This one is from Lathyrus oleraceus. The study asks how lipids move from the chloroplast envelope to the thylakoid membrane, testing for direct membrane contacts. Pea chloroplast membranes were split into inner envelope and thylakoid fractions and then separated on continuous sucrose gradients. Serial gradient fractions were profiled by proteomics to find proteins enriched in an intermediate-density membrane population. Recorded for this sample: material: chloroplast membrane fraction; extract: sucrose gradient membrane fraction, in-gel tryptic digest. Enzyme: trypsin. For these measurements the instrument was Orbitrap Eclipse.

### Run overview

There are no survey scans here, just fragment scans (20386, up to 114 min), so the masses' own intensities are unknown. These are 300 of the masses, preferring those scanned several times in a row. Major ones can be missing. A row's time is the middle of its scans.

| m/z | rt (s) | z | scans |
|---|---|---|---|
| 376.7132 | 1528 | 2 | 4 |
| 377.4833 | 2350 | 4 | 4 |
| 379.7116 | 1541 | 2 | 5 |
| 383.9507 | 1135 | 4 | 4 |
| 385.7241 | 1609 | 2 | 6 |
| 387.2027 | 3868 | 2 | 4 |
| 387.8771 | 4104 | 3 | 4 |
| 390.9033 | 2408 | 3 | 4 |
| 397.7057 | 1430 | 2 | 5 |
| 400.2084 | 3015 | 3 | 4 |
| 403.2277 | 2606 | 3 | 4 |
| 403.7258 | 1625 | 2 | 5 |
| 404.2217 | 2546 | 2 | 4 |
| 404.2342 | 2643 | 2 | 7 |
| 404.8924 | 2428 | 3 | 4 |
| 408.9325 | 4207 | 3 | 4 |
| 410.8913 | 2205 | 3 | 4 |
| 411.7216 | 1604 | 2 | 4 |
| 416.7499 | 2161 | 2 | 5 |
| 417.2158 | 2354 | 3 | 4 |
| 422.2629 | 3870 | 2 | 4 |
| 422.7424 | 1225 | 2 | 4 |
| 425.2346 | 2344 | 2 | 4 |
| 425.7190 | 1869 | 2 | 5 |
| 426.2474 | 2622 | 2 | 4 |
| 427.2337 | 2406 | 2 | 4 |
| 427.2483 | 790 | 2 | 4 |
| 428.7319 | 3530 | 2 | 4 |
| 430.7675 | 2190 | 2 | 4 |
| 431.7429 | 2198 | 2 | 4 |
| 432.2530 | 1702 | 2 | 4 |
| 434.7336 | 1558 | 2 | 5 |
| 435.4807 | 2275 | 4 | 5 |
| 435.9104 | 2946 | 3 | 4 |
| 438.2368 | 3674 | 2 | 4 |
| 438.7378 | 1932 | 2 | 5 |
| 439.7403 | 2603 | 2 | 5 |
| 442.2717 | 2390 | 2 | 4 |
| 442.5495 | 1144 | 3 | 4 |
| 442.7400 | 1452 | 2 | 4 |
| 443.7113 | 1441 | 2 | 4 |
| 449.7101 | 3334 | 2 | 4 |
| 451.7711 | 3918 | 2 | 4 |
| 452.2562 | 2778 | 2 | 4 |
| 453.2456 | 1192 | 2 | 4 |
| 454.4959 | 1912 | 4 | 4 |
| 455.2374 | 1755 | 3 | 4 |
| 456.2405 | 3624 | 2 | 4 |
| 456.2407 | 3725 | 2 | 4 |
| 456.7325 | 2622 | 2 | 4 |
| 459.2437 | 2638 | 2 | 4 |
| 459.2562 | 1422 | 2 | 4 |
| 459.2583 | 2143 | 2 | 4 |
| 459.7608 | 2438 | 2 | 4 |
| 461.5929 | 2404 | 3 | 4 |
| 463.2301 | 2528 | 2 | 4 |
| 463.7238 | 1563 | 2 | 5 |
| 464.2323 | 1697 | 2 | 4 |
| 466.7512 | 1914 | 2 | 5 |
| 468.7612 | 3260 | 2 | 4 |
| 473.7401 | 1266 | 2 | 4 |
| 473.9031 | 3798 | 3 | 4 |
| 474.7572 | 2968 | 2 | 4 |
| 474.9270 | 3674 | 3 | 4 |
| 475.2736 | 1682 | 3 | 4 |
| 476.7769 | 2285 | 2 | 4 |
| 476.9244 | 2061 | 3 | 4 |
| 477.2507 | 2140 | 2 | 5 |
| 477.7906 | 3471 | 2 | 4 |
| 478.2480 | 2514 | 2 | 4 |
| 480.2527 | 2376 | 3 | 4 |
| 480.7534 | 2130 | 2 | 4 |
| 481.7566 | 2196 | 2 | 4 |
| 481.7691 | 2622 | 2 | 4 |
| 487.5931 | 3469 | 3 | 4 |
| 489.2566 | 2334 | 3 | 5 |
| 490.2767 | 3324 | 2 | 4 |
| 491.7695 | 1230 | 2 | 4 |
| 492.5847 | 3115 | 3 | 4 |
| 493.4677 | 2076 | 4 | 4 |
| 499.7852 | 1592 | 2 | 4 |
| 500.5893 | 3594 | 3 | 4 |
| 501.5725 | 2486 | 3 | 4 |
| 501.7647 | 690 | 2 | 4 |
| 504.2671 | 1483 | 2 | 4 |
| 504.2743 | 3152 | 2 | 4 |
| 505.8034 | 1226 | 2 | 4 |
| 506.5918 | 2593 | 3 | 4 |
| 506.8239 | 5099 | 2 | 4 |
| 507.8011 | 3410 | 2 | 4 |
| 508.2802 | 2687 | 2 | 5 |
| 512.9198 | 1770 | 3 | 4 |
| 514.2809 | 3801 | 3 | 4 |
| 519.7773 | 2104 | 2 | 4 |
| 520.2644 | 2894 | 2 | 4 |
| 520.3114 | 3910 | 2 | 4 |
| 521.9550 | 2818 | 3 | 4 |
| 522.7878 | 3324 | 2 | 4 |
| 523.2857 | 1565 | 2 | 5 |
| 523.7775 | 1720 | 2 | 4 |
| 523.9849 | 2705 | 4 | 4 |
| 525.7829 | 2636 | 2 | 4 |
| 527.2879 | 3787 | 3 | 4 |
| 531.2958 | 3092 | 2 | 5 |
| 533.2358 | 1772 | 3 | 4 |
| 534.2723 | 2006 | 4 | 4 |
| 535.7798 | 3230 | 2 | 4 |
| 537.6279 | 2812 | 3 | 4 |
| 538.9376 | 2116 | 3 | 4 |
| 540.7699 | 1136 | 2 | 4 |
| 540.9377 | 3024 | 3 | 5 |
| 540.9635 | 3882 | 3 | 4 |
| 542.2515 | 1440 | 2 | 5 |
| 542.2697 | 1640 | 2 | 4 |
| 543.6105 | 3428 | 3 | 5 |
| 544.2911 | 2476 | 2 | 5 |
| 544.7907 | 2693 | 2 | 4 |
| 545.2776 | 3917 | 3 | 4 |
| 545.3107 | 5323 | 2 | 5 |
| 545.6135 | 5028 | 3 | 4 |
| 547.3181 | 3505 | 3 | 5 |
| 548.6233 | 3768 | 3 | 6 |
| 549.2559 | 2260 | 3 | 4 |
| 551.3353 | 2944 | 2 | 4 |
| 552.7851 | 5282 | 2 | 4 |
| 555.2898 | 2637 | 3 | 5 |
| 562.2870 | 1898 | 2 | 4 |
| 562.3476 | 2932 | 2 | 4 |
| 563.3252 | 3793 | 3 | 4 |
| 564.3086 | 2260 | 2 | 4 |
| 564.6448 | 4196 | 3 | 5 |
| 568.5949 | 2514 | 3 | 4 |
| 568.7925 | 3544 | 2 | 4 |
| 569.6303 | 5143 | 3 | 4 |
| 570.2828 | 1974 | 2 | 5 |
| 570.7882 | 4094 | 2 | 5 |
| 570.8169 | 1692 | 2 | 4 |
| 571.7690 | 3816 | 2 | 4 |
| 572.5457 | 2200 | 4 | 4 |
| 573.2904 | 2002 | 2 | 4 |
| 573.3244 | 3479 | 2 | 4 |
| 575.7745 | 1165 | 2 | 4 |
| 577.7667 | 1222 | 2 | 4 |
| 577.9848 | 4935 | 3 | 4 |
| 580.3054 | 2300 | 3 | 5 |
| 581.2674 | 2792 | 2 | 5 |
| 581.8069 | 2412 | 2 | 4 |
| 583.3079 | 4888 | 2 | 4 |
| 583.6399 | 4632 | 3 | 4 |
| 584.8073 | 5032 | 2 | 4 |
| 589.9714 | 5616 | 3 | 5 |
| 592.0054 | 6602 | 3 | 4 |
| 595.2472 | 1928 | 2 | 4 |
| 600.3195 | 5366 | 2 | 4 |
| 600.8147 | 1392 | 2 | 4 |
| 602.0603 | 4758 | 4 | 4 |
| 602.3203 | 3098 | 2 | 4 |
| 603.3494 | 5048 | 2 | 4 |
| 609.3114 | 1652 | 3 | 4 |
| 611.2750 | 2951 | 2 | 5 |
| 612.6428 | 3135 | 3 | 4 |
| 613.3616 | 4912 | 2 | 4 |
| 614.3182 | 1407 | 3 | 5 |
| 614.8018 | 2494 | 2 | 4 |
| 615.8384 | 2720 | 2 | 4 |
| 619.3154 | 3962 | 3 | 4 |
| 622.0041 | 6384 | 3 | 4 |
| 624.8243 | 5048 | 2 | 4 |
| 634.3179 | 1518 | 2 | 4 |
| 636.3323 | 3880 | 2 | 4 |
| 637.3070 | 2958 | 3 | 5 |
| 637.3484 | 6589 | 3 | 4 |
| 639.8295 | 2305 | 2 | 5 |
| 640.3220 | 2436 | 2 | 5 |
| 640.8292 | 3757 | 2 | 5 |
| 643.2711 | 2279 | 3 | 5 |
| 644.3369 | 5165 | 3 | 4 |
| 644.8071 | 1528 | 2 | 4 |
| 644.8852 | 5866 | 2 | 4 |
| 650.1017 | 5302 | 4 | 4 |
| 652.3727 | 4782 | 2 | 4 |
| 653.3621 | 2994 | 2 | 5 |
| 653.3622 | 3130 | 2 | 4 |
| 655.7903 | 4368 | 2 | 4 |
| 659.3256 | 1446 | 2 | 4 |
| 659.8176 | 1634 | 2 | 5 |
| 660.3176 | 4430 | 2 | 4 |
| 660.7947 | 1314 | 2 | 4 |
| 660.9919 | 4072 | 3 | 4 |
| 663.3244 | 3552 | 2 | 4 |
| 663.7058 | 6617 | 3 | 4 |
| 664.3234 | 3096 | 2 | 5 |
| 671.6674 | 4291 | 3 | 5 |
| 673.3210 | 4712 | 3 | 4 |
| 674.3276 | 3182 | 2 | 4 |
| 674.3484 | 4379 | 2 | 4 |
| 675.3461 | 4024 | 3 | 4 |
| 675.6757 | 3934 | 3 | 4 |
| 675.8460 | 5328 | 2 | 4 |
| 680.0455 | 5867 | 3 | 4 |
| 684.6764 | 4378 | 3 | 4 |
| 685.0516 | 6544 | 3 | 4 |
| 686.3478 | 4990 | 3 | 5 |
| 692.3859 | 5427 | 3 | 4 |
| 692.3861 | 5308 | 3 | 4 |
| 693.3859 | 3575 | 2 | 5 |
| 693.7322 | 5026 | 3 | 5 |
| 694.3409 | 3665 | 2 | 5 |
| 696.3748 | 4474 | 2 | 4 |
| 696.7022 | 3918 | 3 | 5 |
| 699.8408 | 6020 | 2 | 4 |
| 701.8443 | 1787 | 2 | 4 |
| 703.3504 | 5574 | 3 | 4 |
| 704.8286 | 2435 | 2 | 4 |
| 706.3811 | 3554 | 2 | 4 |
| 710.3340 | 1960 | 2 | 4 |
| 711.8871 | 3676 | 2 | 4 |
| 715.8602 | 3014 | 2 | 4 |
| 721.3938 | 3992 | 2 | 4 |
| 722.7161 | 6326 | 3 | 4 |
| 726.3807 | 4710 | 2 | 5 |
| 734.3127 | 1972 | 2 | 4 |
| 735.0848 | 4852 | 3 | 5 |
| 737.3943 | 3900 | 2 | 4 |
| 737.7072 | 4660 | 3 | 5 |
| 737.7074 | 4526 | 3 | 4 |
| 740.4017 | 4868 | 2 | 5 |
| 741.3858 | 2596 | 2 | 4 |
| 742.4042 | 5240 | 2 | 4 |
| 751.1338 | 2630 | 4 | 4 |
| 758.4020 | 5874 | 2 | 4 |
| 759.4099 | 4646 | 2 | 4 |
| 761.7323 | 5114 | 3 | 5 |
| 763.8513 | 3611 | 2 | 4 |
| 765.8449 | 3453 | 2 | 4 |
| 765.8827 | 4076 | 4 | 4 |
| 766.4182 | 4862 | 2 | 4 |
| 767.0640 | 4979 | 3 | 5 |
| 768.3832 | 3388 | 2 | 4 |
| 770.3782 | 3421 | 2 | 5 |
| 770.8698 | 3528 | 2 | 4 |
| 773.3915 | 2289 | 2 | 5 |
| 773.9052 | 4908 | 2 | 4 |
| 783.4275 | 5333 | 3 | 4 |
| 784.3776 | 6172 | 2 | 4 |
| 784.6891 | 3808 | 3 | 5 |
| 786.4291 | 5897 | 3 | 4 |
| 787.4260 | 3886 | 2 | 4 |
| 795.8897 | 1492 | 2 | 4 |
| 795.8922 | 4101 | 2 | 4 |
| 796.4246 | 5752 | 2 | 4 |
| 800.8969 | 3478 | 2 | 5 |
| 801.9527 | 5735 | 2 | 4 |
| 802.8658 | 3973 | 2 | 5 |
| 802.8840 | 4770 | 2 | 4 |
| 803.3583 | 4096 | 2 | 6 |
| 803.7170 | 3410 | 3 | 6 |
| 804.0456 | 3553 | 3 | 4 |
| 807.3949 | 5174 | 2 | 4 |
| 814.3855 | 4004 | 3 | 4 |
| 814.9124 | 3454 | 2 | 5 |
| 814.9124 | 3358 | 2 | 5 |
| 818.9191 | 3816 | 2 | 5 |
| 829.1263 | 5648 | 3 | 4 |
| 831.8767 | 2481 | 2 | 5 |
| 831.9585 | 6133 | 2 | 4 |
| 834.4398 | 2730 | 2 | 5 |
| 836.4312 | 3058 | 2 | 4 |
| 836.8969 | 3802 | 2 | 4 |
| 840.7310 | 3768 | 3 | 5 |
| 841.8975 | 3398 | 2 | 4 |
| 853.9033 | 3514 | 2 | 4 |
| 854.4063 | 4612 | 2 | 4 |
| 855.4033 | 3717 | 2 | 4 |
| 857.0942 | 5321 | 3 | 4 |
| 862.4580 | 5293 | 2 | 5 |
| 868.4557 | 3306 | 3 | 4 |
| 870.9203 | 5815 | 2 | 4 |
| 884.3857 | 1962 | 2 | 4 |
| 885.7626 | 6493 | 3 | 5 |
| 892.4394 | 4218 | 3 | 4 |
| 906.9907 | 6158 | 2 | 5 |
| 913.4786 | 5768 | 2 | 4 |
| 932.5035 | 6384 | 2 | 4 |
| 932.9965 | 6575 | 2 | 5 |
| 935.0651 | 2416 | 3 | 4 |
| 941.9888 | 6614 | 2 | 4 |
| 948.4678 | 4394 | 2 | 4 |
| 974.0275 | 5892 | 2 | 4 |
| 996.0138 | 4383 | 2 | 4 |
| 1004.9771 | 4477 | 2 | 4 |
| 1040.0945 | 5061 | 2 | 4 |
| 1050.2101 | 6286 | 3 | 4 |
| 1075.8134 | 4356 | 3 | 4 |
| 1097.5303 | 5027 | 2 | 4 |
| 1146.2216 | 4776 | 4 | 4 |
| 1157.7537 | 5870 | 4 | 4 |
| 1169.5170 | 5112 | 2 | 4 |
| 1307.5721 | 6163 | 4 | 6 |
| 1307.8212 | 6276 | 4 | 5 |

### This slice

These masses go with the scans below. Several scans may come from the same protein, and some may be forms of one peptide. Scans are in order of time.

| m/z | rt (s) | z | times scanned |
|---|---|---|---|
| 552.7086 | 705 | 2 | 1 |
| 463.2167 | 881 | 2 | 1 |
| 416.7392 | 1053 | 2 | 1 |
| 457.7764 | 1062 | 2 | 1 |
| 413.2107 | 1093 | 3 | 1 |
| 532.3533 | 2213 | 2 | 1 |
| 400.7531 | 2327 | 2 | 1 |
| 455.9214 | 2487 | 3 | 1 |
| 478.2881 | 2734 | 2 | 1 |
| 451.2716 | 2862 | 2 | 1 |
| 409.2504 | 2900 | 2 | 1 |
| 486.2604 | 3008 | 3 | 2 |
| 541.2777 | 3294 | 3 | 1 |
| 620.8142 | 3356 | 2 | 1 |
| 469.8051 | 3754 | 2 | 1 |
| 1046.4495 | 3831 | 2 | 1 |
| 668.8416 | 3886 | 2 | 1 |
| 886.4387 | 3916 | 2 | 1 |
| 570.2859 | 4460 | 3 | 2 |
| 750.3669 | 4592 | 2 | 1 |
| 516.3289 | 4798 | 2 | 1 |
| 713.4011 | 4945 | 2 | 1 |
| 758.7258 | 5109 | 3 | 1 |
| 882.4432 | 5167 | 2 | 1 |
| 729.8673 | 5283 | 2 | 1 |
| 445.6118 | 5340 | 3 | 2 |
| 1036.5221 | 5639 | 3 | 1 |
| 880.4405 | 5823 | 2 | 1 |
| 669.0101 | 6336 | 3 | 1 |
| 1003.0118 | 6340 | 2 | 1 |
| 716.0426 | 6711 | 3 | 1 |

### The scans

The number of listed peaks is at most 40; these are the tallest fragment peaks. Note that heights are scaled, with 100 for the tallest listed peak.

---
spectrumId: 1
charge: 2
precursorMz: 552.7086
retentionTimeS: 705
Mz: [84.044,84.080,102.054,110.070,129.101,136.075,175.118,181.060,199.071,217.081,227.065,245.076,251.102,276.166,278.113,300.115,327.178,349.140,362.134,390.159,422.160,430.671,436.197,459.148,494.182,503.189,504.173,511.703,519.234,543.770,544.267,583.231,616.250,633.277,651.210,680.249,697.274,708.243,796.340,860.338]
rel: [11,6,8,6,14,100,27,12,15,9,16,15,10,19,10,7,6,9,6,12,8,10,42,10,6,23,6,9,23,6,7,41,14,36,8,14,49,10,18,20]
Putative peptide: EDYNM(+15.99)C(+57.02)TR
Estimated confidence: 0.99
Protein: DUF220 domain-containing protein (KIW84_043673, A0A9D4XIY8)
Peak annotations:
- imm. E-H2O, 84.044
- a1, 102.054
- imm. Y, 136.075
- y1, 175.118
- a2, 217.081
- b2-H2O, 227.065
- b2, 245.076
- y2, 276.166
- int YN, 278.113
- y5^2, 349.140
- y6-NH3^2, 422.160
- y6^2, 430.671
- y3, 436.197
- b4-H2O, 504.173
- y4-CH4SO, 519.234
- y4, 583.231
- y5-CH4SO, 633.277
- b5-H2O, 651.210
- y5-NH3, 680.249
- y5, 697.274
- y6-CH4SO, 796.340
- y6, 860.338

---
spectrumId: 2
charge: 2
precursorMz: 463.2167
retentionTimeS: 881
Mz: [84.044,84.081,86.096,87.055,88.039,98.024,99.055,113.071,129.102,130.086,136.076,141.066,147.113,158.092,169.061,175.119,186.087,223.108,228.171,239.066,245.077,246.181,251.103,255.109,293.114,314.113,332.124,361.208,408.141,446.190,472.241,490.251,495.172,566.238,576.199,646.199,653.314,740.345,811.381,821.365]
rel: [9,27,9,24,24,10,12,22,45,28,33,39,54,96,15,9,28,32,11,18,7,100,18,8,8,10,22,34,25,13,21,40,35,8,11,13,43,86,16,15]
Putative peptide: NASYEDVK
Estimated confidence: 0.99
Protein: Glyceraldehyde-3-phosphate dehydrogenase (KIW84_010293, A0A9D5BDK3)
Peak annotations:
- imm. E-H2O, 84.044
- imm. K-NH3, 84.081
- a1, 87.055
- imm. D, 88.039
- y1-H2O, 129.102
- y1-NH3, 130.086
- imm. Y, 136.076
- y1, 147.113
- a2, 158.092
- b2-NH3, 169.061
- b2, 186.087
- int SY-CO, 223.108
- y2-H2O, 228.171
- int ED, 245.077
- y2, 246.181
- int SY, 251.103
- b3-H2O, 255.109
- int YE, 293.114
- y3, 361.208
- int YED, 408.141
- y4-H2O, 472.241
- y4, 490.251
- int SYED, 495.172
- y5, 653.314
- y6, 740.345
- y7, 811.381

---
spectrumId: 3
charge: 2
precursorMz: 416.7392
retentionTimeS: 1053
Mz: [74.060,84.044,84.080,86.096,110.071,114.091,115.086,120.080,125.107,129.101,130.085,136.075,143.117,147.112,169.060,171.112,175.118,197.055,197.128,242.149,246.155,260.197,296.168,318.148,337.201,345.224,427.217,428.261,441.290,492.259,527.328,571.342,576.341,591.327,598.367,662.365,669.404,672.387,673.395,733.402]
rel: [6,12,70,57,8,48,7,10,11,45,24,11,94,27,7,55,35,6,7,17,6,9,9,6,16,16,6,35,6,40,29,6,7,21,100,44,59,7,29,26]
Putative peptide: VAAVM(+15.99)VAR
Estimated confidence: 0.99
Protein: Beta-carotene isomerase D27-like C-terminal domain-containing protein (KIW84_064394, A0A9D4WCL2)
Peak annotations:
- a2, 143.117
- b2, 171.112
- y1, 175.118
- b3, 242.149
- y2, 246.155
- y5^2, 296.168
- int AVM(+15.99), 318.148
- y3, 345.224
- y4-CH4SO, 428.261
- y4, 492.259
- y5-CH4SO, 527.328
- y5, 591.327
- y6-CH4SO, 598.367
- y6, 662.365
- y7-CH4SO, 669.404
- y7, 733.402

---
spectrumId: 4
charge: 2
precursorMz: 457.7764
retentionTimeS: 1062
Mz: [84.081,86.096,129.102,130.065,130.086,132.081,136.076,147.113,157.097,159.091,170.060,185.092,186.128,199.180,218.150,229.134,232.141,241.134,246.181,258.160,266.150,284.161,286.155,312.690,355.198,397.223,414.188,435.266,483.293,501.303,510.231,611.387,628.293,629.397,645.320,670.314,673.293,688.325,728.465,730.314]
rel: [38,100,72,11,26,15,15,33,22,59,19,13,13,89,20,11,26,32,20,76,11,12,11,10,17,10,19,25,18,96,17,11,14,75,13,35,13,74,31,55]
Putative peptide: WVKPSVAK
Estimated confidence: 0.99
Protein: Large ribosomal subunit protein uL15c (RPL15, P31165)
Peak annotations:
- imm. K-NH3, 84.081
- y1-H2O, 129.102
- y1-NH3, 130.086
- y1, 147.113
- imm. W, 159.091
- y2, 218.150
- a2, 258.160
- int PSV-H2O, 266.150
- int PSV, 284.161
- b2, 286.155
- int PSVA, 355.198
- b3-NH3, 397.223
- y5-H2O, 483.293
- y5, 501.303
- y6-H2O, 611.387
- y6, 629.397
- y7, 728.465

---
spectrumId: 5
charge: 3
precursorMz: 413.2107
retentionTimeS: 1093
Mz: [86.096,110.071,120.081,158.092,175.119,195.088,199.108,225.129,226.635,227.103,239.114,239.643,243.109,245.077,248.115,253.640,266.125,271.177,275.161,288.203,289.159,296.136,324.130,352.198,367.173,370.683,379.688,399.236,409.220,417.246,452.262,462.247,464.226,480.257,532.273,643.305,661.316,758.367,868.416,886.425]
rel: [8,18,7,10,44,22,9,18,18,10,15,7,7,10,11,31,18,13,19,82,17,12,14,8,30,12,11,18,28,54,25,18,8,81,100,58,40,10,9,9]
Putative peptide: LTHGAPEDEIR
Estimated confidence: 0.99
Protein: Superoxide dismutase [Cu-Zn], chloroplastic (SODCP, P11964)
Peak annotations:
- imm. L/I, 86.096
- imm. H, 110.071
- y1-NH3, 158.092
- y1, 175.119
- int HG, 195.088
- int PE-CO, 199.108
- int PE, 227.103
- int TH, 239.114
- int ED, 245.077
- int HGA, 266.125
- y2-NH3, 271.177
- y2, 288.203
- b6^2, 289.159
- int THG, 296.136
- b3, 352.198
- int THGA, 367.173
- y6-H2O^2, 370.683
- y6^2, 379.688
- y3-H2O, 399.236
- b4, 409.220
- y3, 417.246
- a5, 452.262
- b5-H2O, 462.247
- b5, 480.257
- y4, 532.273
- y5-H2O, 643.305
- y5, 661.316
- y6, 758.367
- y8-H2O, 868.416
- y8, 886.425

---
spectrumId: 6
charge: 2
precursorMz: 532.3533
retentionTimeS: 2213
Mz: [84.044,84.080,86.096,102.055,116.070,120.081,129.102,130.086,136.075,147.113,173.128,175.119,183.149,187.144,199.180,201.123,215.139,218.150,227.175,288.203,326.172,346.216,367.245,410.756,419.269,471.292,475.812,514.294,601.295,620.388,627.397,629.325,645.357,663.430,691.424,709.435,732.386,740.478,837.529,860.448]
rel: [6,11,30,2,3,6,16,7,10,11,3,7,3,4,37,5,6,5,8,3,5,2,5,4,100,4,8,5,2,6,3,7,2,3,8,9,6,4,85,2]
Putative peptide: LLPLRPGVAK
Estimated confidence: 0.99
Protein: Uncharacterized protein (KIW84_054080, A0A9D4WUV4)
Peak annotations:
- imm. K-NH3, 84.080
- imm. L/I, 86.096
- y1-H2O, 129.102
- y1-NH3, 130.086
- y1, 147.113
- a2, 199.180
- y2-NH3, 201.123
- y2, 218.150
- b2, 227.175
- b5-H2O^2, 288.203
- int PLR, 367.245
- y8-NH3^2, 410.756
- y8^2, 419.269
- y5, 471.292
- y9^2, 475.812
- int PLRPGV, 620.388
- y6, 627.397
- y7, 740.478
- y8, 837.529

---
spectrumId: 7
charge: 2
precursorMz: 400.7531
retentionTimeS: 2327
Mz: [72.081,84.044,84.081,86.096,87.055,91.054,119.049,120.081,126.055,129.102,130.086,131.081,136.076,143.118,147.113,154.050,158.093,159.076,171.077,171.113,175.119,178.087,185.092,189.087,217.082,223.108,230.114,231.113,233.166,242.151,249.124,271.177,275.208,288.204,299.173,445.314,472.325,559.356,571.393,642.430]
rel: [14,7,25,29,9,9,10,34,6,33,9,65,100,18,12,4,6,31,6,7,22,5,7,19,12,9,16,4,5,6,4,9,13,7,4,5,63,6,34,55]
Putative peptide: SAAVALLR
Estimated confidence: 0.99
Protein: 3'-5' exonuclease domain-containing protein (KIW84_075412, A0A9D4VTM3)
Peak annotations:
- imm. V, 72.081
- imm. L/I, 86.096
- a2, 131.081
- int AV-CO, 143.118
- y1-NH3, 158.093
- b2, 159.076
- int AV, 171.113
- y1, 175.119
- b3, 230.114
- int AAV, 242.151
- y2-NH3, 271.177
- y2, 288.204
- y4, 472.325
- y5, 571.393
- y6, 642.430

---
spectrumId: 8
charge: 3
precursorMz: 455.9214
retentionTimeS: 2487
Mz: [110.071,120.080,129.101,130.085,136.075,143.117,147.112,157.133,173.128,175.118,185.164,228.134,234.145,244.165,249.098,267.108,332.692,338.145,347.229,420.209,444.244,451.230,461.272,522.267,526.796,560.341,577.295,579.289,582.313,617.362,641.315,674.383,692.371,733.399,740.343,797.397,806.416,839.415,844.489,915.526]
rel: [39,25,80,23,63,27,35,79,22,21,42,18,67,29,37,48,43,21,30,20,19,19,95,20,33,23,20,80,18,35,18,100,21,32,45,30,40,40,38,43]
Putative peptide: ALEHAGLGGVNLSK
Estimated confidence: 0.99
Protein: 3-oxoacyl-[acyl-carrier-protein] synthase I, chloroplastic (KIW84_072307, A0A9D4VL38)
Peak annotations:
- imm. H, 110.071
- y1-H2O, 129.101
- y1-NH3, 130.085
- y1, 147.112
- a2, 157.133
- int NL, 228.134
- y2, 234.145
- int EH-H2O, 249.098
- int EH, 267.108
- int EHA, 338.145
- y3, 347.229
- y4-NH3, 444.244
- b4, 451.230
- y4, 461.272
- b5, 522.267
- y11^2, 526.796
- y5, 560.341
- b6, 579.289
- y12-H2O^2, 582.313
- y6, 617.362
- y7, 674.383
- b7, 692.371
- b9, 806.416
- y9, 844.489
- y10, 915.526

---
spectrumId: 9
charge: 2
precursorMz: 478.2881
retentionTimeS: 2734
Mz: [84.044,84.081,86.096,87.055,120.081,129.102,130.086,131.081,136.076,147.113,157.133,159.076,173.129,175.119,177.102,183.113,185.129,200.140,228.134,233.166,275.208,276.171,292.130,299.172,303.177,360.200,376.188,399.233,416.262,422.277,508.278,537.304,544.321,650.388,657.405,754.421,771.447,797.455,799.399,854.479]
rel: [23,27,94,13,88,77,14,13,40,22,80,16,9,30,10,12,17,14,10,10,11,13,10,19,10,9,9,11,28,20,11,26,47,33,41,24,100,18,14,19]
Putative peptide: ALNLQLQR
Estimated confidence: 0.99
Protein: Phosphoinositide phosphatase sac8 (KIW84_034158, A0A9D4XZL1)
Peak annotations:
- imm. Q-NH3, 84.044
- imm. L/I, 86.096
- imm. N, 87.055
- a2, 157.133
- y1, 175.119
- b2, 185.129
- int LN-CO, 200.140
- int LN, 228.134
- b3, 299.172
- y2, 303.177
- y3-NH3, 399.233
- y3, 416.262
- y4, 544.321
- y5, 657.405
- y6-NH3, 754.421
- y6, 771.447

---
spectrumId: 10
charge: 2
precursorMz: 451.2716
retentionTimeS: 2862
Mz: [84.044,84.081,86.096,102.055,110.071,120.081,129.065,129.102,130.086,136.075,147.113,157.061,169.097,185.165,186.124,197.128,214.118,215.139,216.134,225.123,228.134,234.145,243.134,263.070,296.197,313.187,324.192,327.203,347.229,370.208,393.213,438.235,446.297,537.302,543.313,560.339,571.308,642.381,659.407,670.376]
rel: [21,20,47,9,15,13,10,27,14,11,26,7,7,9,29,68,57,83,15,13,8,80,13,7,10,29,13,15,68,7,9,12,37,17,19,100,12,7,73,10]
Putative peptide: ELVNVLSK
Estimated confidence: 0.99
Protein: 3'-5' exonuclease domain-containing protein (KIW84_075412, A0A9D4VTM3)
Peak annotations:
- imm. E-H2O, 84.044
- imm. K-NH3, 84.081
- imm. L/I, 86.096
- a1, 102.055
- y1-H2O, 129.102
- y1-NH3, 130.086
- y1, 147.113
- int VN-CO, 186.124
- int VN, 214.118
- a2, 215.139
- y2-H2O, 216.134
- b2-H2O, 225.123
- y2, 234.145
- b2, 243.134
- int VNV, 313.187
- b3-H2O, 324.192
- int LVN, 327.203
- y3, 347.229
- b4-H2O, 438.235
- y4, 446.297
- b5-H2O, 537.302
- y5-NH3, 543.313
- y5, 560.339
- y6-NH3, 642.381
- y6, 659.407

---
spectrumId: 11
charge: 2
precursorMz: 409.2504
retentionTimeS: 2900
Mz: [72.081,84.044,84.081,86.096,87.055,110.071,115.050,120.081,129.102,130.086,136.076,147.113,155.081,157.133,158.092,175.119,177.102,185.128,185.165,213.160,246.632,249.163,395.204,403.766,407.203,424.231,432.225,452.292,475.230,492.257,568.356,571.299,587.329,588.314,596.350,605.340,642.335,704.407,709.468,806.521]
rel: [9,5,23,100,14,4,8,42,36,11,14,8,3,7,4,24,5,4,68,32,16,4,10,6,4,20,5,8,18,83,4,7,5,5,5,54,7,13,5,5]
Putative peptide: IVLPGYR
Estimated confidence: 0.99
Protein: Signal peptidase complex subunit 3 (KIW84_055731, A0A9D4WYY2)
Peak annotations:
- imm. V, 72.081
- imm. L/I, 86.096
- imm. Y, 136.076
- int PG, 155.081
- y1-NH3, 158.092
- y1, 175.119
- a2, 185.165
- b2, 213.160
- y4^2, 246.632
- y3, 395.204
- y4-NH3, 475.230
- y4, 492.257
- y5-NH3, 588.314
- y5, 605.340
- y6, 704.407

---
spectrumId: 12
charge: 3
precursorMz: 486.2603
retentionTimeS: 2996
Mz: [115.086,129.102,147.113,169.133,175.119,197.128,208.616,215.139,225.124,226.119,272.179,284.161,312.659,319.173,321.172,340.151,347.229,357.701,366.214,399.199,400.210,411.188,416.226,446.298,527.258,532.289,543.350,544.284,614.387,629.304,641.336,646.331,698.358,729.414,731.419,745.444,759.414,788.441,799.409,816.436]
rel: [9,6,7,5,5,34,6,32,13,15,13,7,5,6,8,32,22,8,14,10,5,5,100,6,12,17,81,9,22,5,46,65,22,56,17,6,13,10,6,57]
Putative peptide: FRLDNLGPQPGSR
Estimated confidence: 0.99
Protein: Large ribosomal subunit protein uL15c (RPL15, P31165)
Peak annotations:
- y1, 175.119
- y4^2, 208.616
- int PQ, 226.119
- y6-NH3^2, 312.659
- y3, 319.173
- y6^2, 321.172
- y4-NH3, 399.199
- b7-NH3^2, 400.210
- y4, 416.226
- y5-NH3, 527.258
- b4, 532.289
- y5, 544.284
- b5-NH3, 629.304
- y6, 641.336
- b5, 646.331
- y7, 698.358
- a6, 731.419
- b6, 759.414
- a7, 788.441
- b7-NH3, 799.409
- b7, 816.436
Likely interfering peptide: ELDAPVSLK (2+), giving y1 147.113, y3 347.229, y4 446.298, y5 543.350, y6 614.387, y7 729.414

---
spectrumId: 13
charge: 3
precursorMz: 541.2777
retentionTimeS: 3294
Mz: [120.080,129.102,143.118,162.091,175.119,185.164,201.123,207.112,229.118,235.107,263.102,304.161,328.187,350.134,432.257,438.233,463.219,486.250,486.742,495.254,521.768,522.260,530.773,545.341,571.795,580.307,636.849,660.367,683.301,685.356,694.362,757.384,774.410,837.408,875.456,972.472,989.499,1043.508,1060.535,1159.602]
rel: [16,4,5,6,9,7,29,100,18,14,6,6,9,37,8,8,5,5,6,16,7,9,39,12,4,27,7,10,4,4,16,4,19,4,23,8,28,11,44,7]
Putative peptide: SFDLVANTNDIKER
Estimated confidence: 0.99
Protein: DUF220 domain-containing protein (KIW84_043673, A0A9D4XIY8)
Peak annotations:
- imm. F, 120.080
- y1, 175.119
- int DL-CO, 201.123
- a2, 207.112
- int DL, 229.118
- b2, 235.107
- int FD, 263.102
- y2, 304.161
- int DLV, 328.187
- b3, 350.134
- y3, 432.257
- y7^2, 438.233
- b4, 463.219
- y8-H2O^2, 486.250
- y8-NH3^2, 486.742
- y8^2, 495.254
- y9-H2O^2, 521.768
- y9-NH3^2, 522.260
- y9^2, 530.773
- y4, 545.341
- y10-NH3^2, 571.795
- y10^2, 580.307
- y11^2, 636.849
- y5, 660.367
- y12-H2O^2, 685.356
- y12^2, 694.362
- y6-NH3, 757.384
- y6, 774.410
- y7, 875.456
- y8-NH3, 972.472
- y8, 989.499
- y9-NH3, 1043.508
- y9, 1060.535
- y10, 1159.602

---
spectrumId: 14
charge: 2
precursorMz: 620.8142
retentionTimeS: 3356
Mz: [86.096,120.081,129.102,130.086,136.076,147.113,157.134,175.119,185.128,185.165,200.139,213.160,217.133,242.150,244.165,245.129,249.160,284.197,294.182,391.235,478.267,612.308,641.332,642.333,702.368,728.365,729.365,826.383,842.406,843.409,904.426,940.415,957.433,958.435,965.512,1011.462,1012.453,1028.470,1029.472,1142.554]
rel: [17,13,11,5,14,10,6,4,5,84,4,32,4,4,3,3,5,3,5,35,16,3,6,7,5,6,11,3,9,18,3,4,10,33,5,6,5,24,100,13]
Putative peptide: VLADNSYSPFK
Estimated confidence: 0.99
Protein: 3'-5' exonuclease domain-containing protein (KIW84_075412, A0A9D4VTM3)
Peak annotations:
- imm. L/I, 86.096
- imm. F, 120.081
- y1-H2O, 129.102
- y1-NH3, 130.086
- imm. Y, 136.076
- y1, 147.113
- int LA-CO, 157.134
- int LA, 185.128
- a2, 185.165
- b2, 213.160
- int PF-CO, 217.133
- int PF, 245.129
- b3, 284.197
- y2, 294.182
- y3, 391.235
- y4, 478.267
- parent-NH3^2, 612.308
- y5, 641.332
- y6, 728.365
- y7, 842.406
- y8-NH3, 940.415
- y8, 957.433
- y9, 1028.470

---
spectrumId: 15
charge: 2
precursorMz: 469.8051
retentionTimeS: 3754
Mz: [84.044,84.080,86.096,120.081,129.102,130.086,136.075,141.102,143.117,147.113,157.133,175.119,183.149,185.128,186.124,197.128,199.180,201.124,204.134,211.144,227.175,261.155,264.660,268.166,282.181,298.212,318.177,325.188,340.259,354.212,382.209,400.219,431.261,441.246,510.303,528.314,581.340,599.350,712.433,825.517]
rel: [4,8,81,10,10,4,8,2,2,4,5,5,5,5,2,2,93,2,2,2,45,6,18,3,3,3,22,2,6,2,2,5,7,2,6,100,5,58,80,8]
Putative peptide: LLIAPLGGGK
Estimated confidence: 0.99
Protein: Beta-carotene isomerase D27-like C-terminal domain-containing protein (KIW84_064394, A0A9D4WCL2)
Peak annotations:
- imm. K-NH3, 84.080
- imm. L/I, 86.096
- y1-H2O, 129.102
- y1-NH3, 130.086
- y1, 147.113
- int IA-CO, 157.133
- int PL-CO, 183.149
- int IA, 185.128
- y2-H2O, 186.124
- a2, 199.180
- y2, 204.134
- int PL, 211.144
- b2, 227.175
- y3, 261.155
- y6^2, 264.660
- int PLG, 268.166
- int IAP, 282.181
- int LIA, 298.212
- y4, 318.177
- int PLGG, 325.188
- b3, 340.259
- int PLGGG, 382.209
- y5, 431.261
- y6, 528.314
- y7, 599.350
- y8, 712.433
- y9, 825.517

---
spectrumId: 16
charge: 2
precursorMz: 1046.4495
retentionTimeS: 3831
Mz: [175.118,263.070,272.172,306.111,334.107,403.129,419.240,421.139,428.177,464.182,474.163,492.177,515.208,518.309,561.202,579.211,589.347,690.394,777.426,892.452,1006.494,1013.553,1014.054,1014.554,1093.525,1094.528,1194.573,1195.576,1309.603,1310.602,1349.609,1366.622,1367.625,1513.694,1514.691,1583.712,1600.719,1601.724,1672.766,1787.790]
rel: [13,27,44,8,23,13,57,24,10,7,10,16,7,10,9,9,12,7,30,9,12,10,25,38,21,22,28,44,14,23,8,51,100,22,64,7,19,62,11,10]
Putative peptide: SAM(+15.99)DASFGDTSNDSTAVFPR
Estimated confidence: 0.99
Protein: Protein CHAPERONE-LIKE PROTEIN OF POR1, chloroplastic (KIW84_042961, A0A9D4XCA9)
Peak annotations:
- y1, 175.118
- int M(+15.99)D, 263.070
- y2, 272.172
- b3, 306.111
- int AM(+15.99)D, 334.107
- b4-H2O, 403.129
- y3, 419.240
- b4, 421.139
- b5-CH4SO, 428.177
- a5, 464.182
- b5-H2O, 474.163
- b5, 492.177
- b6-CH4SO, 515.208
- y4, 518.309
- b6-H2O, 561.202
- b6, 579.211
- y5, 589.347
- y6, 690.394
- y7, 777.426
- y8, 892.452
- y9, 1006.494
- y10, 1093.525
- y10 13C, 1094.528
- y11, 1194.573
- y12, 1309.603
- y13-NH3, 1349.609
- y13, 1366.622
- y14, 1513.694
- y15-NH3, 1583.712
- y15, 1600.719

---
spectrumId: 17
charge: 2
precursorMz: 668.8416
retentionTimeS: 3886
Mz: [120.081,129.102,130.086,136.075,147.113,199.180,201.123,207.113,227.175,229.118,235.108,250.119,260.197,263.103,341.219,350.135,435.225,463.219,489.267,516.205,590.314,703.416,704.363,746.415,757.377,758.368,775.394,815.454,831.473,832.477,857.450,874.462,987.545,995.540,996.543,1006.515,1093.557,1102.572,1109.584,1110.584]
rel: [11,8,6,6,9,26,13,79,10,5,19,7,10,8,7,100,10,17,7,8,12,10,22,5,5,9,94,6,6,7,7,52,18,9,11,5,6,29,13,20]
Against scan 13, this peptide measures about 285.14 Da lighter. The peaks in common include that scan's b2, b3 and b4. Shifted by that mass: that scan's y3 to 147.113 (y1 here), y4 to 260.197 (y2 here), y6 to 489.267 (y4 here), y7 to 590.314 (y5 here), y8 to 704.363 (y6 here).
Putative peptide: SFDLVANTNDIK
Estimated confidence: 0.99
Protein: DUF220 domain-containing protein (KIW84_043673, A0A9D4XIY8)
Peak annotations:
- imm. F, 120.081
- y1-H2O, 129.102
- y1-NH3, 130.086
- y1, 147.113
- int DL-CO, 201.123
- a2, 207.113
- int DL, 229.118
- b2, 235.108
- y2, 260.197
- int FD, 263.103
- b3, 350.135
- a4, 435.225
- b4, 463.219
- y4, 489.267
- y5, 590.314
- y6, 704.363
- y7-H2O, 757.377
- y7-NH3, 758.368
- y7, 775.394
- y8, 874.462
- y9, 987.545
- y10, 1102.572

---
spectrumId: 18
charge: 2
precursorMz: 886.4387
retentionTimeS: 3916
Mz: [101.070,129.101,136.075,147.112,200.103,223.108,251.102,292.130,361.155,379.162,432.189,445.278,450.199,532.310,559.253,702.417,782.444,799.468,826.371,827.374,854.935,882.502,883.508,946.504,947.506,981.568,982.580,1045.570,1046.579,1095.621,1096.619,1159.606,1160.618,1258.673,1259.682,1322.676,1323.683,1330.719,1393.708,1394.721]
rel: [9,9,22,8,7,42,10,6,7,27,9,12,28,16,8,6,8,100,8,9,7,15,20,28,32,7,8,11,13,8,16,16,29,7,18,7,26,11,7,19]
Putative peptide: SYQAYNVM(+15.99)PGLSNALK
Estimated confidence: 0.99
Protein: Preprotein translocase subunit scy2 (KIW84_032227, A0A9D5AWC1)
Peak annotations:
- imm. Q, 101.070
- y1-H2O, 129.101
- imm. Y, 136.075
- y1, 147.112
- int QA, 200.103
- a2, 223.108
- b2, 251.102
- int YQ, 292.130
- b3-H2O, 361.155
- b3, 379.162
- b4-H2O, 432.189
- y4, 445.278
- b4, 450.199
- y5, 532.310
- y7, 702.417
- y8-NH3, 782.444
- y8, 799.468
- b7, 826.371
- y9-CH4SO, 882.502
- y9, 946.504
- y9 13C, 947.506
- y10-CH4SO, 981.568
- y10-CH4SO 13C, 982.580
- y10, 1045.570
- y10 13C, 1046.579
- y11-CH4SO, 1095.621
- y11, 1159.606
- y12-CH4SO, 1258.673
- y12, 1322.676
- y13, 1393.708

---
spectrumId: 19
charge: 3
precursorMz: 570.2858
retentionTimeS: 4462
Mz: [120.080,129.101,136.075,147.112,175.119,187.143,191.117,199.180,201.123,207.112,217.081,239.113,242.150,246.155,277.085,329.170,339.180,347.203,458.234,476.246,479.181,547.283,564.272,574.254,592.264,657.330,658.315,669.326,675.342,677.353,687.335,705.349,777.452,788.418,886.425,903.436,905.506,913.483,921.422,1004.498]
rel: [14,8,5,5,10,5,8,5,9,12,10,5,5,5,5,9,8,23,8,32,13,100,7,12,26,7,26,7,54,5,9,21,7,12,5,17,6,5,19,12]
Putative peptide: TTEM(+15.99)LITDLQAETAR
Estimated confidence: 0.99
Protein: DUF220 domain-containing protein (KIW84_043673, A0A9D4XIY8)
Peak annotations:
- y1, 175.119
- int TD, 217.081
- int LQ, 242.150
- y2, 246.155
- int EM(+15.99), 277.085
- y6-H2O^2, 329.170
- y3, 347.203
- y4-H2O, 458.234
- y4, 476.246
- b4, 479.181
- y5, 547.283
- a5, 564.272
- b5-H2O, 574.254
- b5, 592.264
- y6-H2O, 657.330
- y6-NH3, 658.315
- y6, 675.342
- a6, 677.353
- b6-H2O, 687.335
- b6, 705.349
- y7, 788.418
- y8-NH3, 886.425
- b8, 921.422
- y9, 1004.498

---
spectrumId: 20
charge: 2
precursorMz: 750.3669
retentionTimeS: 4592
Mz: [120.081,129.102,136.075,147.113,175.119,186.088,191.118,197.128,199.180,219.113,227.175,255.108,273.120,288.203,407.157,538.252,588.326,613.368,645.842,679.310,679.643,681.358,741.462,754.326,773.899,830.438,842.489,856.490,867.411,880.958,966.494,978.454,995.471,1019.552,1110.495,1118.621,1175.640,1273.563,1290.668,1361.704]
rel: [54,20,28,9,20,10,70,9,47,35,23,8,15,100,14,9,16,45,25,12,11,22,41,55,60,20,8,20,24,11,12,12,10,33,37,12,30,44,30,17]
Putative peptide: ILYDQISEDFEK
Estimated confidence: 0.99
Protein: Phosphoinositide phosphatase sac8 (KIW84_034158, A0A9D4XZL1)
Peak annotations:
- imm. F, 120.081
- y1-H2O, 129.102
- imm. Y, 136.075
- y1, 147.113
- a2, 199.180
- b2, 227.175
- int YDQ, 407.157
- y4, 538.252
- y6, 754.326
- y7, 867.411
- y8, 995.471
- y9, 1110.495
- y10, 1273.563

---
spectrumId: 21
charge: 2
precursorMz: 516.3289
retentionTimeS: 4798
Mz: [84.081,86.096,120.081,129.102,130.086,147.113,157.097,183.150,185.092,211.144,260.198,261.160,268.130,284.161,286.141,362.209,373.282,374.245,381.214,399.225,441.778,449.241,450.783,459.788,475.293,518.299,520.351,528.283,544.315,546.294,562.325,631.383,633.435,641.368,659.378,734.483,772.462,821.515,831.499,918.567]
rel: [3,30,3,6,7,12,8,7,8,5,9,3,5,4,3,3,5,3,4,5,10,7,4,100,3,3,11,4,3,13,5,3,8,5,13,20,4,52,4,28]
Putative peptide: IPSTIFIIK
Estimated confidence: 0.99
Protein: Protein CHAPERONE-LIKE PROTEIN OF POR1, chloroplastic (KIW84_042961, A0A9D4XCA9)
Peak annotations:
- imm. K-NH3, 84.081
- imm. L/I, 86.096
- imm. F, 120.081
- y1-H2O, 129.102
- y1-NH3, 130.086
- y1, 147.113
- int PS-CO, 157.097
- a2, 183.150
- int PS, 185.092
- b2, 211.144
- y2, 260.198
- int IF, 261.160
- int PST-H2O, 268.130
- int PST, 286.141
- int TIF, 362.209
- y3, 373.282
- int IFI, 374.245
- b4-H2O, 381.214
- b4, 399.225
- int STIF, 449.241
- y8-H2O^2, 450.783
- y8^2, 459.788
- int TIFI, 475.293
- y4, 520.351
- int PSTIF, 546.294
- a6, 631.383
- y5, 633.435
- b6-H2O, 641.368
- b6, 659.378
- y6, 734.483
- b7, 772.462
- y7, 821.515
- y8, 918.567

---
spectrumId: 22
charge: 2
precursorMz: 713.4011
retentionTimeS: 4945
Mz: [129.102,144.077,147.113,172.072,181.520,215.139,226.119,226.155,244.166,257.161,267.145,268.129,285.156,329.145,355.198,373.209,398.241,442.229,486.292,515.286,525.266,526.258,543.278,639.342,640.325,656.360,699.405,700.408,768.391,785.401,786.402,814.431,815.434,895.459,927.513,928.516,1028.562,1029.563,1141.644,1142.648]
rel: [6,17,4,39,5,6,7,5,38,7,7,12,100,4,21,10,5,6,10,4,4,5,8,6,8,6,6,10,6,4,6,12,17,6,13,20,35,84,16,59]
Putative peptide: NGLITLDNVIEPK
Estimated confidence: 0.99
Protein: Plastid division protein PDV2 (KIW84_075564, A0A9D4VVP6)
Peak annotations:
- y1-H2O, 129.102
- a2, 144.077
- y1, 147.113
- b2, 172.072
- int IT, 215.139
- y2-H2O, 226.155
- y2, 244.166
- a3, 257.161
- b3-H2O, 267.145
- b3-NH3, 268.129
- b3, 285.156
- int DNV, 329.145
- y3-H2O, 355.198
- y3, 373.209
- b4, 398.241
- int LDNV, 442.229
- y4, 486.292
- y6, 699.405
- y7, 814.431
- y8, 927.513
- y9, 1028.562
- y10, 1141.644

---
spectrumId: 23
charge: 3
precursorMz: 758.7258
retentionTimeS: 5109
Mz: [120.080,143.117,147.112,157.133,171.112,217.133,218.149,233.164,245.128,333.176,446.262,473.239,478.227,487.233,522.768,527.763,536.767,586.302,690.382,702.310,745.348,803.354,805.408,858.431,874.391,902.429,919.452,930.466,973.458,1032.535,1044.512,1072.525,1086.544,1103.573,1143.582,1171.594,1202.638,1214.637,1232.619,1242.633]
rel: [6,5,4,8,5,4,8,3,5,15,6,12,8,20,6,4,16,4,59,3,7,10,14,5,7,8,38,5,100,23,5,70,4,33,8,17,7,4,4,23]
Putative peptide: VATSRDDIDVVAINDPFIDAK
Estimated confidence: 0.99
Protein: Glyceraldehyde-3-phosphate dehydrogenase (KIW84_010293, A0A9D5BDK3)
Peak annotations:
- imm. F, 120.080
- a2, 143.117
- y1, 147.112
- b2, 171.112
- int PF-CO, 217.133
- y2, 218.149
- int PF, 245.128
- y3, 333.176
- y4, 446.262
- int DPFI, 473.239
- b9-H2O^2, 478.227
- b9^2, 487.233
- b10-H2O^2, 527.763
- b10^2, 536.767
- b11^2, 586.302
- y6, 690.382
- b7, 745.348
- y7, 805.408
- b8, 858.431
- y8-NH3, 902.429
- y8, 919.452
- b9, 973.458
- y9, 1032.535
- b10, 1072.525
- y10-NH3, 1086.544
- y10, 1103.573
- b11, 1171.594
- y11, 1202.638
- a12, 1214.637
- b12, 1242.633

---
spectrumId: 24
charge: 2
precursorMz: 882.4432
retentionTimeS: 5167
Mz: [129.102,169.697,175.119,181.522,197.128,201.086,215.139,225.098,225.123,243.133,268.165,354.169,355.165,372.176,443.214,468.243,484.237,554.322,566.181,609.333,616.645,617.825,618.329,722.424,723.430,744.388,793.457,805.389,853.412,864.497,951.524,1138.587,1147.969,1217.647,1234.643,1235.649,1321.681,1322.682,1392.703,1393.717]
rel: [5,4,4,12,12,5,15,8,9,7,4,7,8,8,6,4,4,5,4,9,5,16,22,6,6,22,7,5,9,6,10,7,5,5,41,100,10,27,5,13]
Putative peptide: EIEASPGESAALSLFSR
Estimated confidence: 0.99
Protein: 3'-5' exonuclease domain-containing protein (KIW84_075412, A0A9D4VTM3)
Peak annotations:
- y1, 175.119
- a2, 215.139
- b2-H2O, 225.123
- b2, 243.133
- b3-H2O, 354.169
- b3, 372.176
- b4, 443.214
- y5, 609.333
- y12^2, 617.825
- y12^2 13C, 618.329
- y6, 722.424
- y7, 793.457
- y8, 864.497
- y9, 951.524
- y12, 1234.643
- y13, 1321.681
- y14, 1392.703

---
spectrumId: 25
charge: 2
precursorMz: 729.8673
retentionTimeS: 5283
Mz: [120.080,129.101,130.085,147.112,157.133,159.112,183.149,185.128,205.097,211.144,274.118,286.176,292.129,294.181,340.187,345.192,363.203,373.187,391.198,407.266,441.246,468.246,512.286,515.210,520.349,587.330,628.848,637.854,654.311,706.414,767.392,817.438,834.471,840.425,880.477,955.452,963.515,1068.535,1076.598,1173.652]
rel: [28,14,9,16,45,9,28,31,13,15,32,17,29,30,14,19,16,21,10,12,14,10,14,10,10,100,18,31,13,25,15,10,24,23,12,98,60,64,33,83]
Putative peptide: FGSVIN(+0.98)GAAEAFFK
Estimated confidence: 0.99
Protein: Preprotein translocase subunit scy2 (KIW84_032227, A0A9D5AWC1)
Peak annotations:
- imm. F, 120.080
- y1-H2O, 129.101
- y1-NH3, 130.085
- y1, 147.112
- b2, 205.097
- b3-H2O, 274.118
- b3, 292.129
- y2, 294.181
- a4, 363.203
- b4-H2O, 373.187
- b4, 391.198
- y3, 441.246
- y4, 512.286
- y8, 840.425
- y9, 955.452
- y10, 1068.535

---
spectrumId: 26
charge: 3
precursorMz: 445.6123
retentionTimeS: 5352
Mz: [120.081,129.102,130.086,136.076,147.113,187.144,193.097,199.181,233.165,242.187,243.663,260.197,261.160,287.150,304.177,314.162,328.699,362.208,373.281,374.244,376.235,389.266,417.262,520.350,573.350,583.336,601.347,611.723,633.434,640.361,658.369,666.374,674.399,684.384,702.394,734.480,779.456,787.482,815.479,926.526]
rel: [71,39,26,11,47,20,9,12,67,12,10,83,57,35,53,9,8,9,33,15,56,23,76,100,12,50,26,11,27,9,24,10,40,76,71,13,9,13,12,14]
Compared with scan 21, this peptide measures about 303.17 Da heavier. The peaks in common include that scan's y1, y2, y3, y4, y5 and y6. Moved by the same mass: scan 21's b4 to 702.394 (b6 here).
Putative peptide: FRIPSTIFIIK
Estimated confidence: 0.99
Protein: Protein CHAPERONE-LIKE PROTEIN OF POR1, chloroplastic (KIW84_042961, A0A9D4XCA9)
Peak annotations:
- imm. F, 120.081
- y1-H2O, 129.102
- y1-NH3, 130.086
- y1, 147.113
- y3^2, 187.144
- int IF-CO, 233.165
- y2-H2O, 242.187
- y2, 260.197
- int IF, 261.160
- b2-NH3, 287.150
- b2, 304.177
- int TIF, 362.208
- y3, 373.281
- int IFI, 374.244
- a3, 389.266
- b3, 417.262
- y4, 520.350
- a5, 573.350
- b5-H2O, 583.336
- b5, 601.347
- y5, 633.434
- a6, 674.399
- b6-H2O, 684.384
- b6, 702.394
- y6, 734.480
- a7, 787.482
- b7, 815.479

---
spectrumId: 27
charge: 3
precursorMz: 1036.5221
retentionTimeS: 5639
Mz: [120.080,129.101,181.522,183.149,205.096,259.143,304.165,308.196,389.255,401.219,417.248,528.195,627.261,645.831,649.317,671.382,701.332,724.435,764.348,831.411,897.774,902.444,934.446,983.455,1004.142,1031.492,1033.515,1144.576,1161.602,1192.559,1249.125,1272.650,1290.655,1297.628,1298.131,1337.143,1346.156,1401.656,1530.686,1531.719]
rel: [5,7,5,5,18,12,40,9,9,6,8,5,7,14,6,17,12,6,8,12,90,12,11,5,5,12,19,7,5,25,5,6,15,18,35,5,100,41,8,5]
Putative peptide: FGVLPPLPEDDAVVKEPC(+57.02)LEAC(+57.02)PIASQR
Estimated confidence: 0.90
Protein: Beta-carotene isomerase D27-like C-terminal domain-containing protein (KIW84_064394, A0A9D4WCL2)
Peak annotations:
- imm. F, 120.080
- b2, 205.096
- b3, 304.165
- int LPP, 308.196
- a4, 389.255
- b4, 417.248
- int PEDDA, 528.195
- int PEDDAV, 627.261
- int PPLPED, 649.317
- y6, 671.382
- y12^2, 701.332
- b7, 724.435
- y7, 831.411
- y8, 902.444
- y9, 1031.492
- y10, 1144.576
- y21^2, 1192.559
- y23^2, 1297.628
- y23^2 13C, 1298.131
- y24-H2O^2, 1337.143
- y24^2, 1346.156
- y12, 1401.656
- y13, 1530.686

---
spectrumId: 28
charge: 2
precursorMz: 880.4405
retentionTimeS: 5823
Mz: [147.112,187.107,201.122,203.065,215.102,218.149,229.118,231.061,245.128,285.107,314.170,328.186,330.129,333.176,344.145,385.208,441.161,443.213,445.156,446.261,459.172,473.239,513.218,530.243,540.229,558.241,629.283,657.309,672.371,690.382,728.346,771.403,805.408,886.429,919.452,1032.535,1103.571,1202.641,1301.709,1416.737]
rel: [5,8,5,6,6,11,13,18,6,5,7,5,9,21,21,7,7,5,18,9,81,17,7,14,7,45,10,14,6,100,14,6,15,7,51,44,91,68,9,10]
Compared with scan 23, the neutral mass is about 514.29 Da lighter. The peaks in common include scan 23's y3, y4, y6, y7, y8, y9, y10 and y11. Shifted by that mass: that scan's b7 to 231.061 (b2 here), b8 to 344.145 (b3 here), b9 to 459.172 (b4 here), b10 to 558.241 (b5 here), b11 to 657.309 (b6 here).
Putative peptide: DDIDVVAINDPFIDAK
Estimated confidence: 0.99
Protein: Glyceraldehyde-3-phosphate dehydrogenase (KIW84_010293, A0A9D5BDK3)
Peak annotations:
- y1, 147.112
- int DV-CO, 187.107
- y2-NH3, 201.122
- a2, 203.065
- int DV, 215.102
- y2, 218.149
- int DI, 229.118
- b2, 231.061
- int PF, 245.128
- int DVV, 314.170
- int IDV, 328.186
- y3, 333.176
- b3, 344.145
- int DVVA, 385.208
- b4-H2O, 441.161
- int DIDV, 443.213
- y4, 446.261
- b4, 459.172
- int DPFI, 473.239
- a5, 530.243
- b5-H2O, 540.229
- b5, 558.241
- b6, 657.309
- y6-H2O, 672.371
- y6, 690.382
- b7, 728.346
- y7, 805.408
- y8, 919.452
- y9, 1032.535
- y10, 1103.571
- y11, 1202.641
- y12, 1301.709
- y13, 1416.737

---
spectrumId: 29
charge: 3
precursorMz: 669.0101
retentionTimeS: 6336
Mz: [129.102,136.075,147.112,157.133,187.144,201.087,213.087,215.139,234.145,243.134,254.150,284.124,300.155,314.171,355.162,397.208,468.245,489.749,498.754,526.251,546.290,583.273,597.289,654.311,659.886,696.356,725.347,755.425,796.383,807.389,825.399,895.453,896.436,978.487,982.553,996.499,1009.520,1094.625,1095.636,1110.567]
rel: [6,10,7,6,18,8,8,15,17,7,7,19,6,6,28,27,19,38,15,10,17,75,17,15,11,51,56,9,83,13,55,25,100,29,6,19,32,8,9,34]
Putative peptide: DPAAIEGAAVTLAELGEYSK
Estimated confidence: 0.98
Protein: Uncharacterized protein (KIW84_076871, A0A9D5A003)
Peak annotations:
- y1-H2O, 129.102
- imm. Y, 136.075
- y1, 147.112
- int TL-CO, 187.144
- int AE, 201.087
- b2, 213.087
- int TL, 215.139
- y2, 234.145
- int IE, 243.134
- b3, 284.124
- int IEG, 300.155
- int AIE, 314.171
- b4, 355.162
- y3, 397.208
- b5, 468.245
- y4, 526.251
- y5, 583.273
- b6, 597.289
- b7, 654.311
- y6, 696.356
- b8, 725.347
- b9, 796.383
- y7-H2O, 807.389
- y7, 825.399
- b10, 895.453
- y8, 896.436
- b11-H2O, 978.487
- b11, 996.499
- y9, 1009.520
- y10, 1110.567

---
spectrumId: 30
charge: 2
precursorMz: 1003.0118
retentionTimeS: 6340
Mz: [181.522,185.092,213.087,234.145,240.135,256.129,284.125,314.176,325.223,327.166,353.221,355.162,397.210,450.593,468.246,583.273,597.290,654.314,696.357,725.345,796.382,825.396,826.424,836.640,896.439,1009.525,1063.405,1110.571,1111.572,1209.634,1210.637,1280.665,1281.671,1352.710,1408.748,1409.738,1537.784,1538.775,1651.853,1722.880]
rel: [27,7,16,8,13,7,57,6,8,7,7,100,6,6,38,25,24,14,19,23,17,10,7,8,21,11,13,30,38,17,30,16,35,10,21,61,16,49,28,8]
The same neutral mass as scan 29, at another charge and at about the same time. Recurring here: scan 29's y2, y3, y5, y6, y7, y8, y9 and y10.
Putative peptide: DPAAIEGAAVTLAELGEYSK
Estimated confidence: 0.99
Protein: Uncharacterized protein (KIW84_076871, A0A9D5A003)
Peak annotations:
- a2, 185.092
- b2, 213.087
- y2, 234.145
- int PAA, 240.135
- a3, 256.129
- b3, 284.125
- a4, 327.166
- int PAAI, 353.221
- b4, 355.162
- y3, 397.210
- b5, 468.246
- y5, 583.273
- b6, 597.290
- b7, 654.314
- y6, 696.357
- b8, 725.345
- b9, 796.382
- y7, 825.396
- y8, 896.439
- y9, 1009.525
- y10, 1110.571
- y10 13C, 1111.572
- y11, 1209.634
- y12, 1280.665
- y14, 1408.748
- y15, 1537.784

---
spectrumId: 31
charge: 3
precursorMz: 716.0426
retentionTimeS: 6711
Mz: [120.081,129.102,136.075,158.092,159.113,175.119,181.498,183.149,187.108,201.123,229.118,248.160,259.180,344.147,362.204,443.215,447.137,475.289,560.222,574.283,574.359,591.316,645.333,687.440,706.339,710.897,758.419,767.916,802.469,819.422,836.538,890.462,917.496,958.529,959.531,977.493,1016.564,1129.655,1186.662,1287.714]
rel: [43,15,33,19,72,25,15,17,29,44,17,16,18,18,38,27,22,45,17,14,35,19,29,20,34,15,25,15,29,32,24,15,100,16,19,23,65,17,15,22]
Putative peptide: SVISEDDITGLVDDIVINTK
Estimated confidence: 0.99
Protein: Uncharacterized protein (KIW84_013192, A0A9D5BJP3)
Peak annotations:
- y1-H2O, 129.102
- a2, 159.113
- b2, 187.108
- int IS, 201.123
- int DI, 229.118
- y2, 248.160
- int DDI, 344.147
- y3, 362.204
- int LVDD, 443.215
- int SEDD, 447.137
- y4, 475.289
- y5, 574.359
- y6, 687.440
- y14^2, 758.419
- y7, 802.469
- y8, 917.496
- y9, 1016.564
- y10, 1129.655
- y11, 1186.662
- y12, 1287.714

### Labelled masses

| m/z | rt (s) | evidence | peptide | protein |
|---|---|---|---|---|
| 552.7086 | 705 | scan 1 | EDYNM(+15.99)C(+57.02)TR | DUF220 domain-containing protein (A0A9D4XIY8) |
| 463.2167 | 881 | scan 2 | NASYEDVK | Glyceraldehyde-3-phosphate dehydrogenase (A0A9D5BDK3) |
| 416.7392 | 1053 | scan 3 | VAAVM(+15.99)VAR | Beta-carotene isomerase D27-like C-terminal domain-containing protein (A0A9D4WCL2) |
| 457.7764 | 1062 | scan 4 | WVKPSVAK | RPL15 |
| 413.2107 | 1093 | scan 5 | LTHGAPEDEIR | SODCP |
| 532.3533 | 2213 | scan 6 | LLPLRPGVAK | Uncharacterized protein (A0A9D4WUV4) |
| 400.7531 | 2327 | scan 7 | SAAVALLR | 3'-5' exonuclease domain-containing protein (A0A9D4VTM3) |
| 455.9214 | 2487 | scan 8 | ALEHAGLGGVNLSK | 3-oxoacyl-[acyl-carrier-protein] synthase I, chloroplastic (A0A9D4VL38) |
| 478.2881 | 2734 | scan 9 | ALNLQLQR | Phosphoinositide phosphatase sac8 (A0A9D4XZL1) |
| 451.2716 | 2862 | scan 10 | ELVNVLSK | 3'-5' exonuclease domain-containing protein (A0A9D4VTM3) |
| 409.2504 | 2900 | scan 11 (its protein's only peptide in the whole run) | IVLPGYR | Signal peptidase complex subunit 3 (A0A9D4WYY2) (rests on one peptide) |
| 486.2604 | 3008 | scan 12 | FRLDNLGPQPGSR | RPL15 |
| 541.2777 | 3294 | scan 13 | SFDLVANTNDIKER | DUF220 domain-containing protein (A0A9D4XIY8) |
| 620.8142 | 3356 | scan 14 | VLADNSYSPFK | 3'-5' exonuclease domain-containing protein (A0A9D4VTM3) |
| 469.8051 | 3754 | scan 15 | LLIAPLGGGK | Beta-carotene isomerase D27-like C-terminal domain-containing protein (A0A9D4WCL2) |
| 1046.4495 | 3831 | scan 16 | SAM(+15.99)DASFGDTSNDSTAVFPR | Protein CHAPERONE-LIKE PROTEIN OF POR1, chloroplastic (A0A9D4XCA9) |
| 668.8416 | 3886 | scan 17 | SFDLVANTNDIK | DUF220 domain-containing protein (A0A9D4XIY8) |
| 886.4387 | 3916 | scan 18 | SYQAYNVM(+15.99)PGLSNALK | Preprotein translocase subunit scy2 (A0A9D5AWC1) |
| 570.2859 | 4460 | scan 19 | TTEM(+15.99)LITDLQAETAR | DUF220 domain-containing protein (A0A9D4XIY8) |
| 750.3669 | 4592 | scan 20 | ILYDQISEDFEK | Phosphoinositide phosphatase sac8 (A0A9D4XZL1) |
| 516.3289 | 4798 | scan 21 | IPSTIFIIK | Protein CHAPERONE-LIKE PROTEIN OF POR1, chloroplastic (A0A9D4XCA9) |
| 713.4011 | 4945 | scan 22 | NGLITLDNVIEPK | Plastid division protein PDV2 (A0A9D4VVP6) |
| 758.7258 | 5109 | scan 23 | VATSRDDIDVVAINDPFIDAK | Glyceraldehyde-3-phosphate dehydrogenase (A0A9D5BDK3) |
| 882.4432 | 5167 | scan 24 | EIEASPGESAALSLFSR | 3'-5' exonuclease domain-containing protein (A0A9D4VTM3) |
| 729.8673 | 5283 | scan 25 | FGSVIN(+0.98)GAAEAFFK | Preprotein translocase subunit scy2 (A0A9D5AWC1) |
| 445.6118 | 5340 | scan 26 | FRIPSTIFIIK | Protein CHAPERONE-LIKE PROTEIN OF POR1, chloroplastic (A0A9D4XCA9) |
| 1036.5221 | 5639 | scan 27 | FGVLPPLPEDDAVVKEPC(+57.02)LEAC(+57.02)PIASQR | Beta-carotene isomerase D27-like C-terminal domain-containing protein (A0A9D4WCL2) |
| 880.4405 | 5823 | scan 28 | DDIDVVAINDPFIDAK | Glyceraldehyde-3-phosphate dehydrogenase (A0A9D5BDK3) |
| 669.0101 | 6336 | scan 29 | DPAAIEGAAVTLAELGEYSK | Uncharacterized protein (A0A9D5A003) |
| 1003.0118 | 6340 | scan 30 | DPAAIEGAAVTLAELGEYSK | Uncharacterized protein (A0A9D5A003) |
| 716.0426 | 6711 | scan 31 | SVISEDDITGLVDDIVINTK | Uncharacterized protein (A0A9D5BJP3) |

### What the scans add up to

- Scans 1, 13, 17 and 19: 4 peptides of DUF220 domain-containing protein (KIW84_043673, A0A9D4XIY8). These scans cover residues 228-235, 271-285 and 306-319 of its 337 residues.
- Scans 2, 23 and 28: 3 peptides of Glyceraldehyde-3-phosphate dehydrogenase (KIW84_010293, A0A9D5BDK3). These scans cover residues 101-121 and 333-340 of its 419 residues.
- Scans 3, 15 and 27: 3 peptides of Beta-carotene isomerase D27-like C-terminal domain-containing protein (KIW84_064394, A0A9D4WCL2). These scans cover residues 120-137 and 219-246 of its 261 residues.
- Scans 4 and 12: 2 peptides of Large ribosomal subunit protein uL15c (RPL15, P31165). These scans cover residues 66-78 and 227-234 of its 258 residues.
- Scans 7, 10, 14 and 24: 4 peptides of 3'-5' exonuclease domain-containing protein (KIW84_075412, A0A9D4VTM3). These scans cover residues 84-94, 152-159, 343-359 and 694-701 of its 955 residues.
- Scans 9 and 20: 2 peptides of Phosphoinositide phosphatase sac8 (KIW84_034158, A0A9D4XZL1). These scans cover residues 373-384 and 426-433 of its 610 residues.
- Scans 16, 21 and 26: 3 peptides of Protein CHAPERONE-LIKE PROTEIN OF POR1, chloroplastic (KIW84_042961, A0A9D4XCA9). These scans cover residues 68-87 and 171-181 of its 282 residues.
- Scans 18 and 25: 2 peptides of Preprotein translocase subunit scy2 (KIW84_032227, A0A9D5AWC1). These scans cover residues 115-128 and 536-551 of its 555 residues.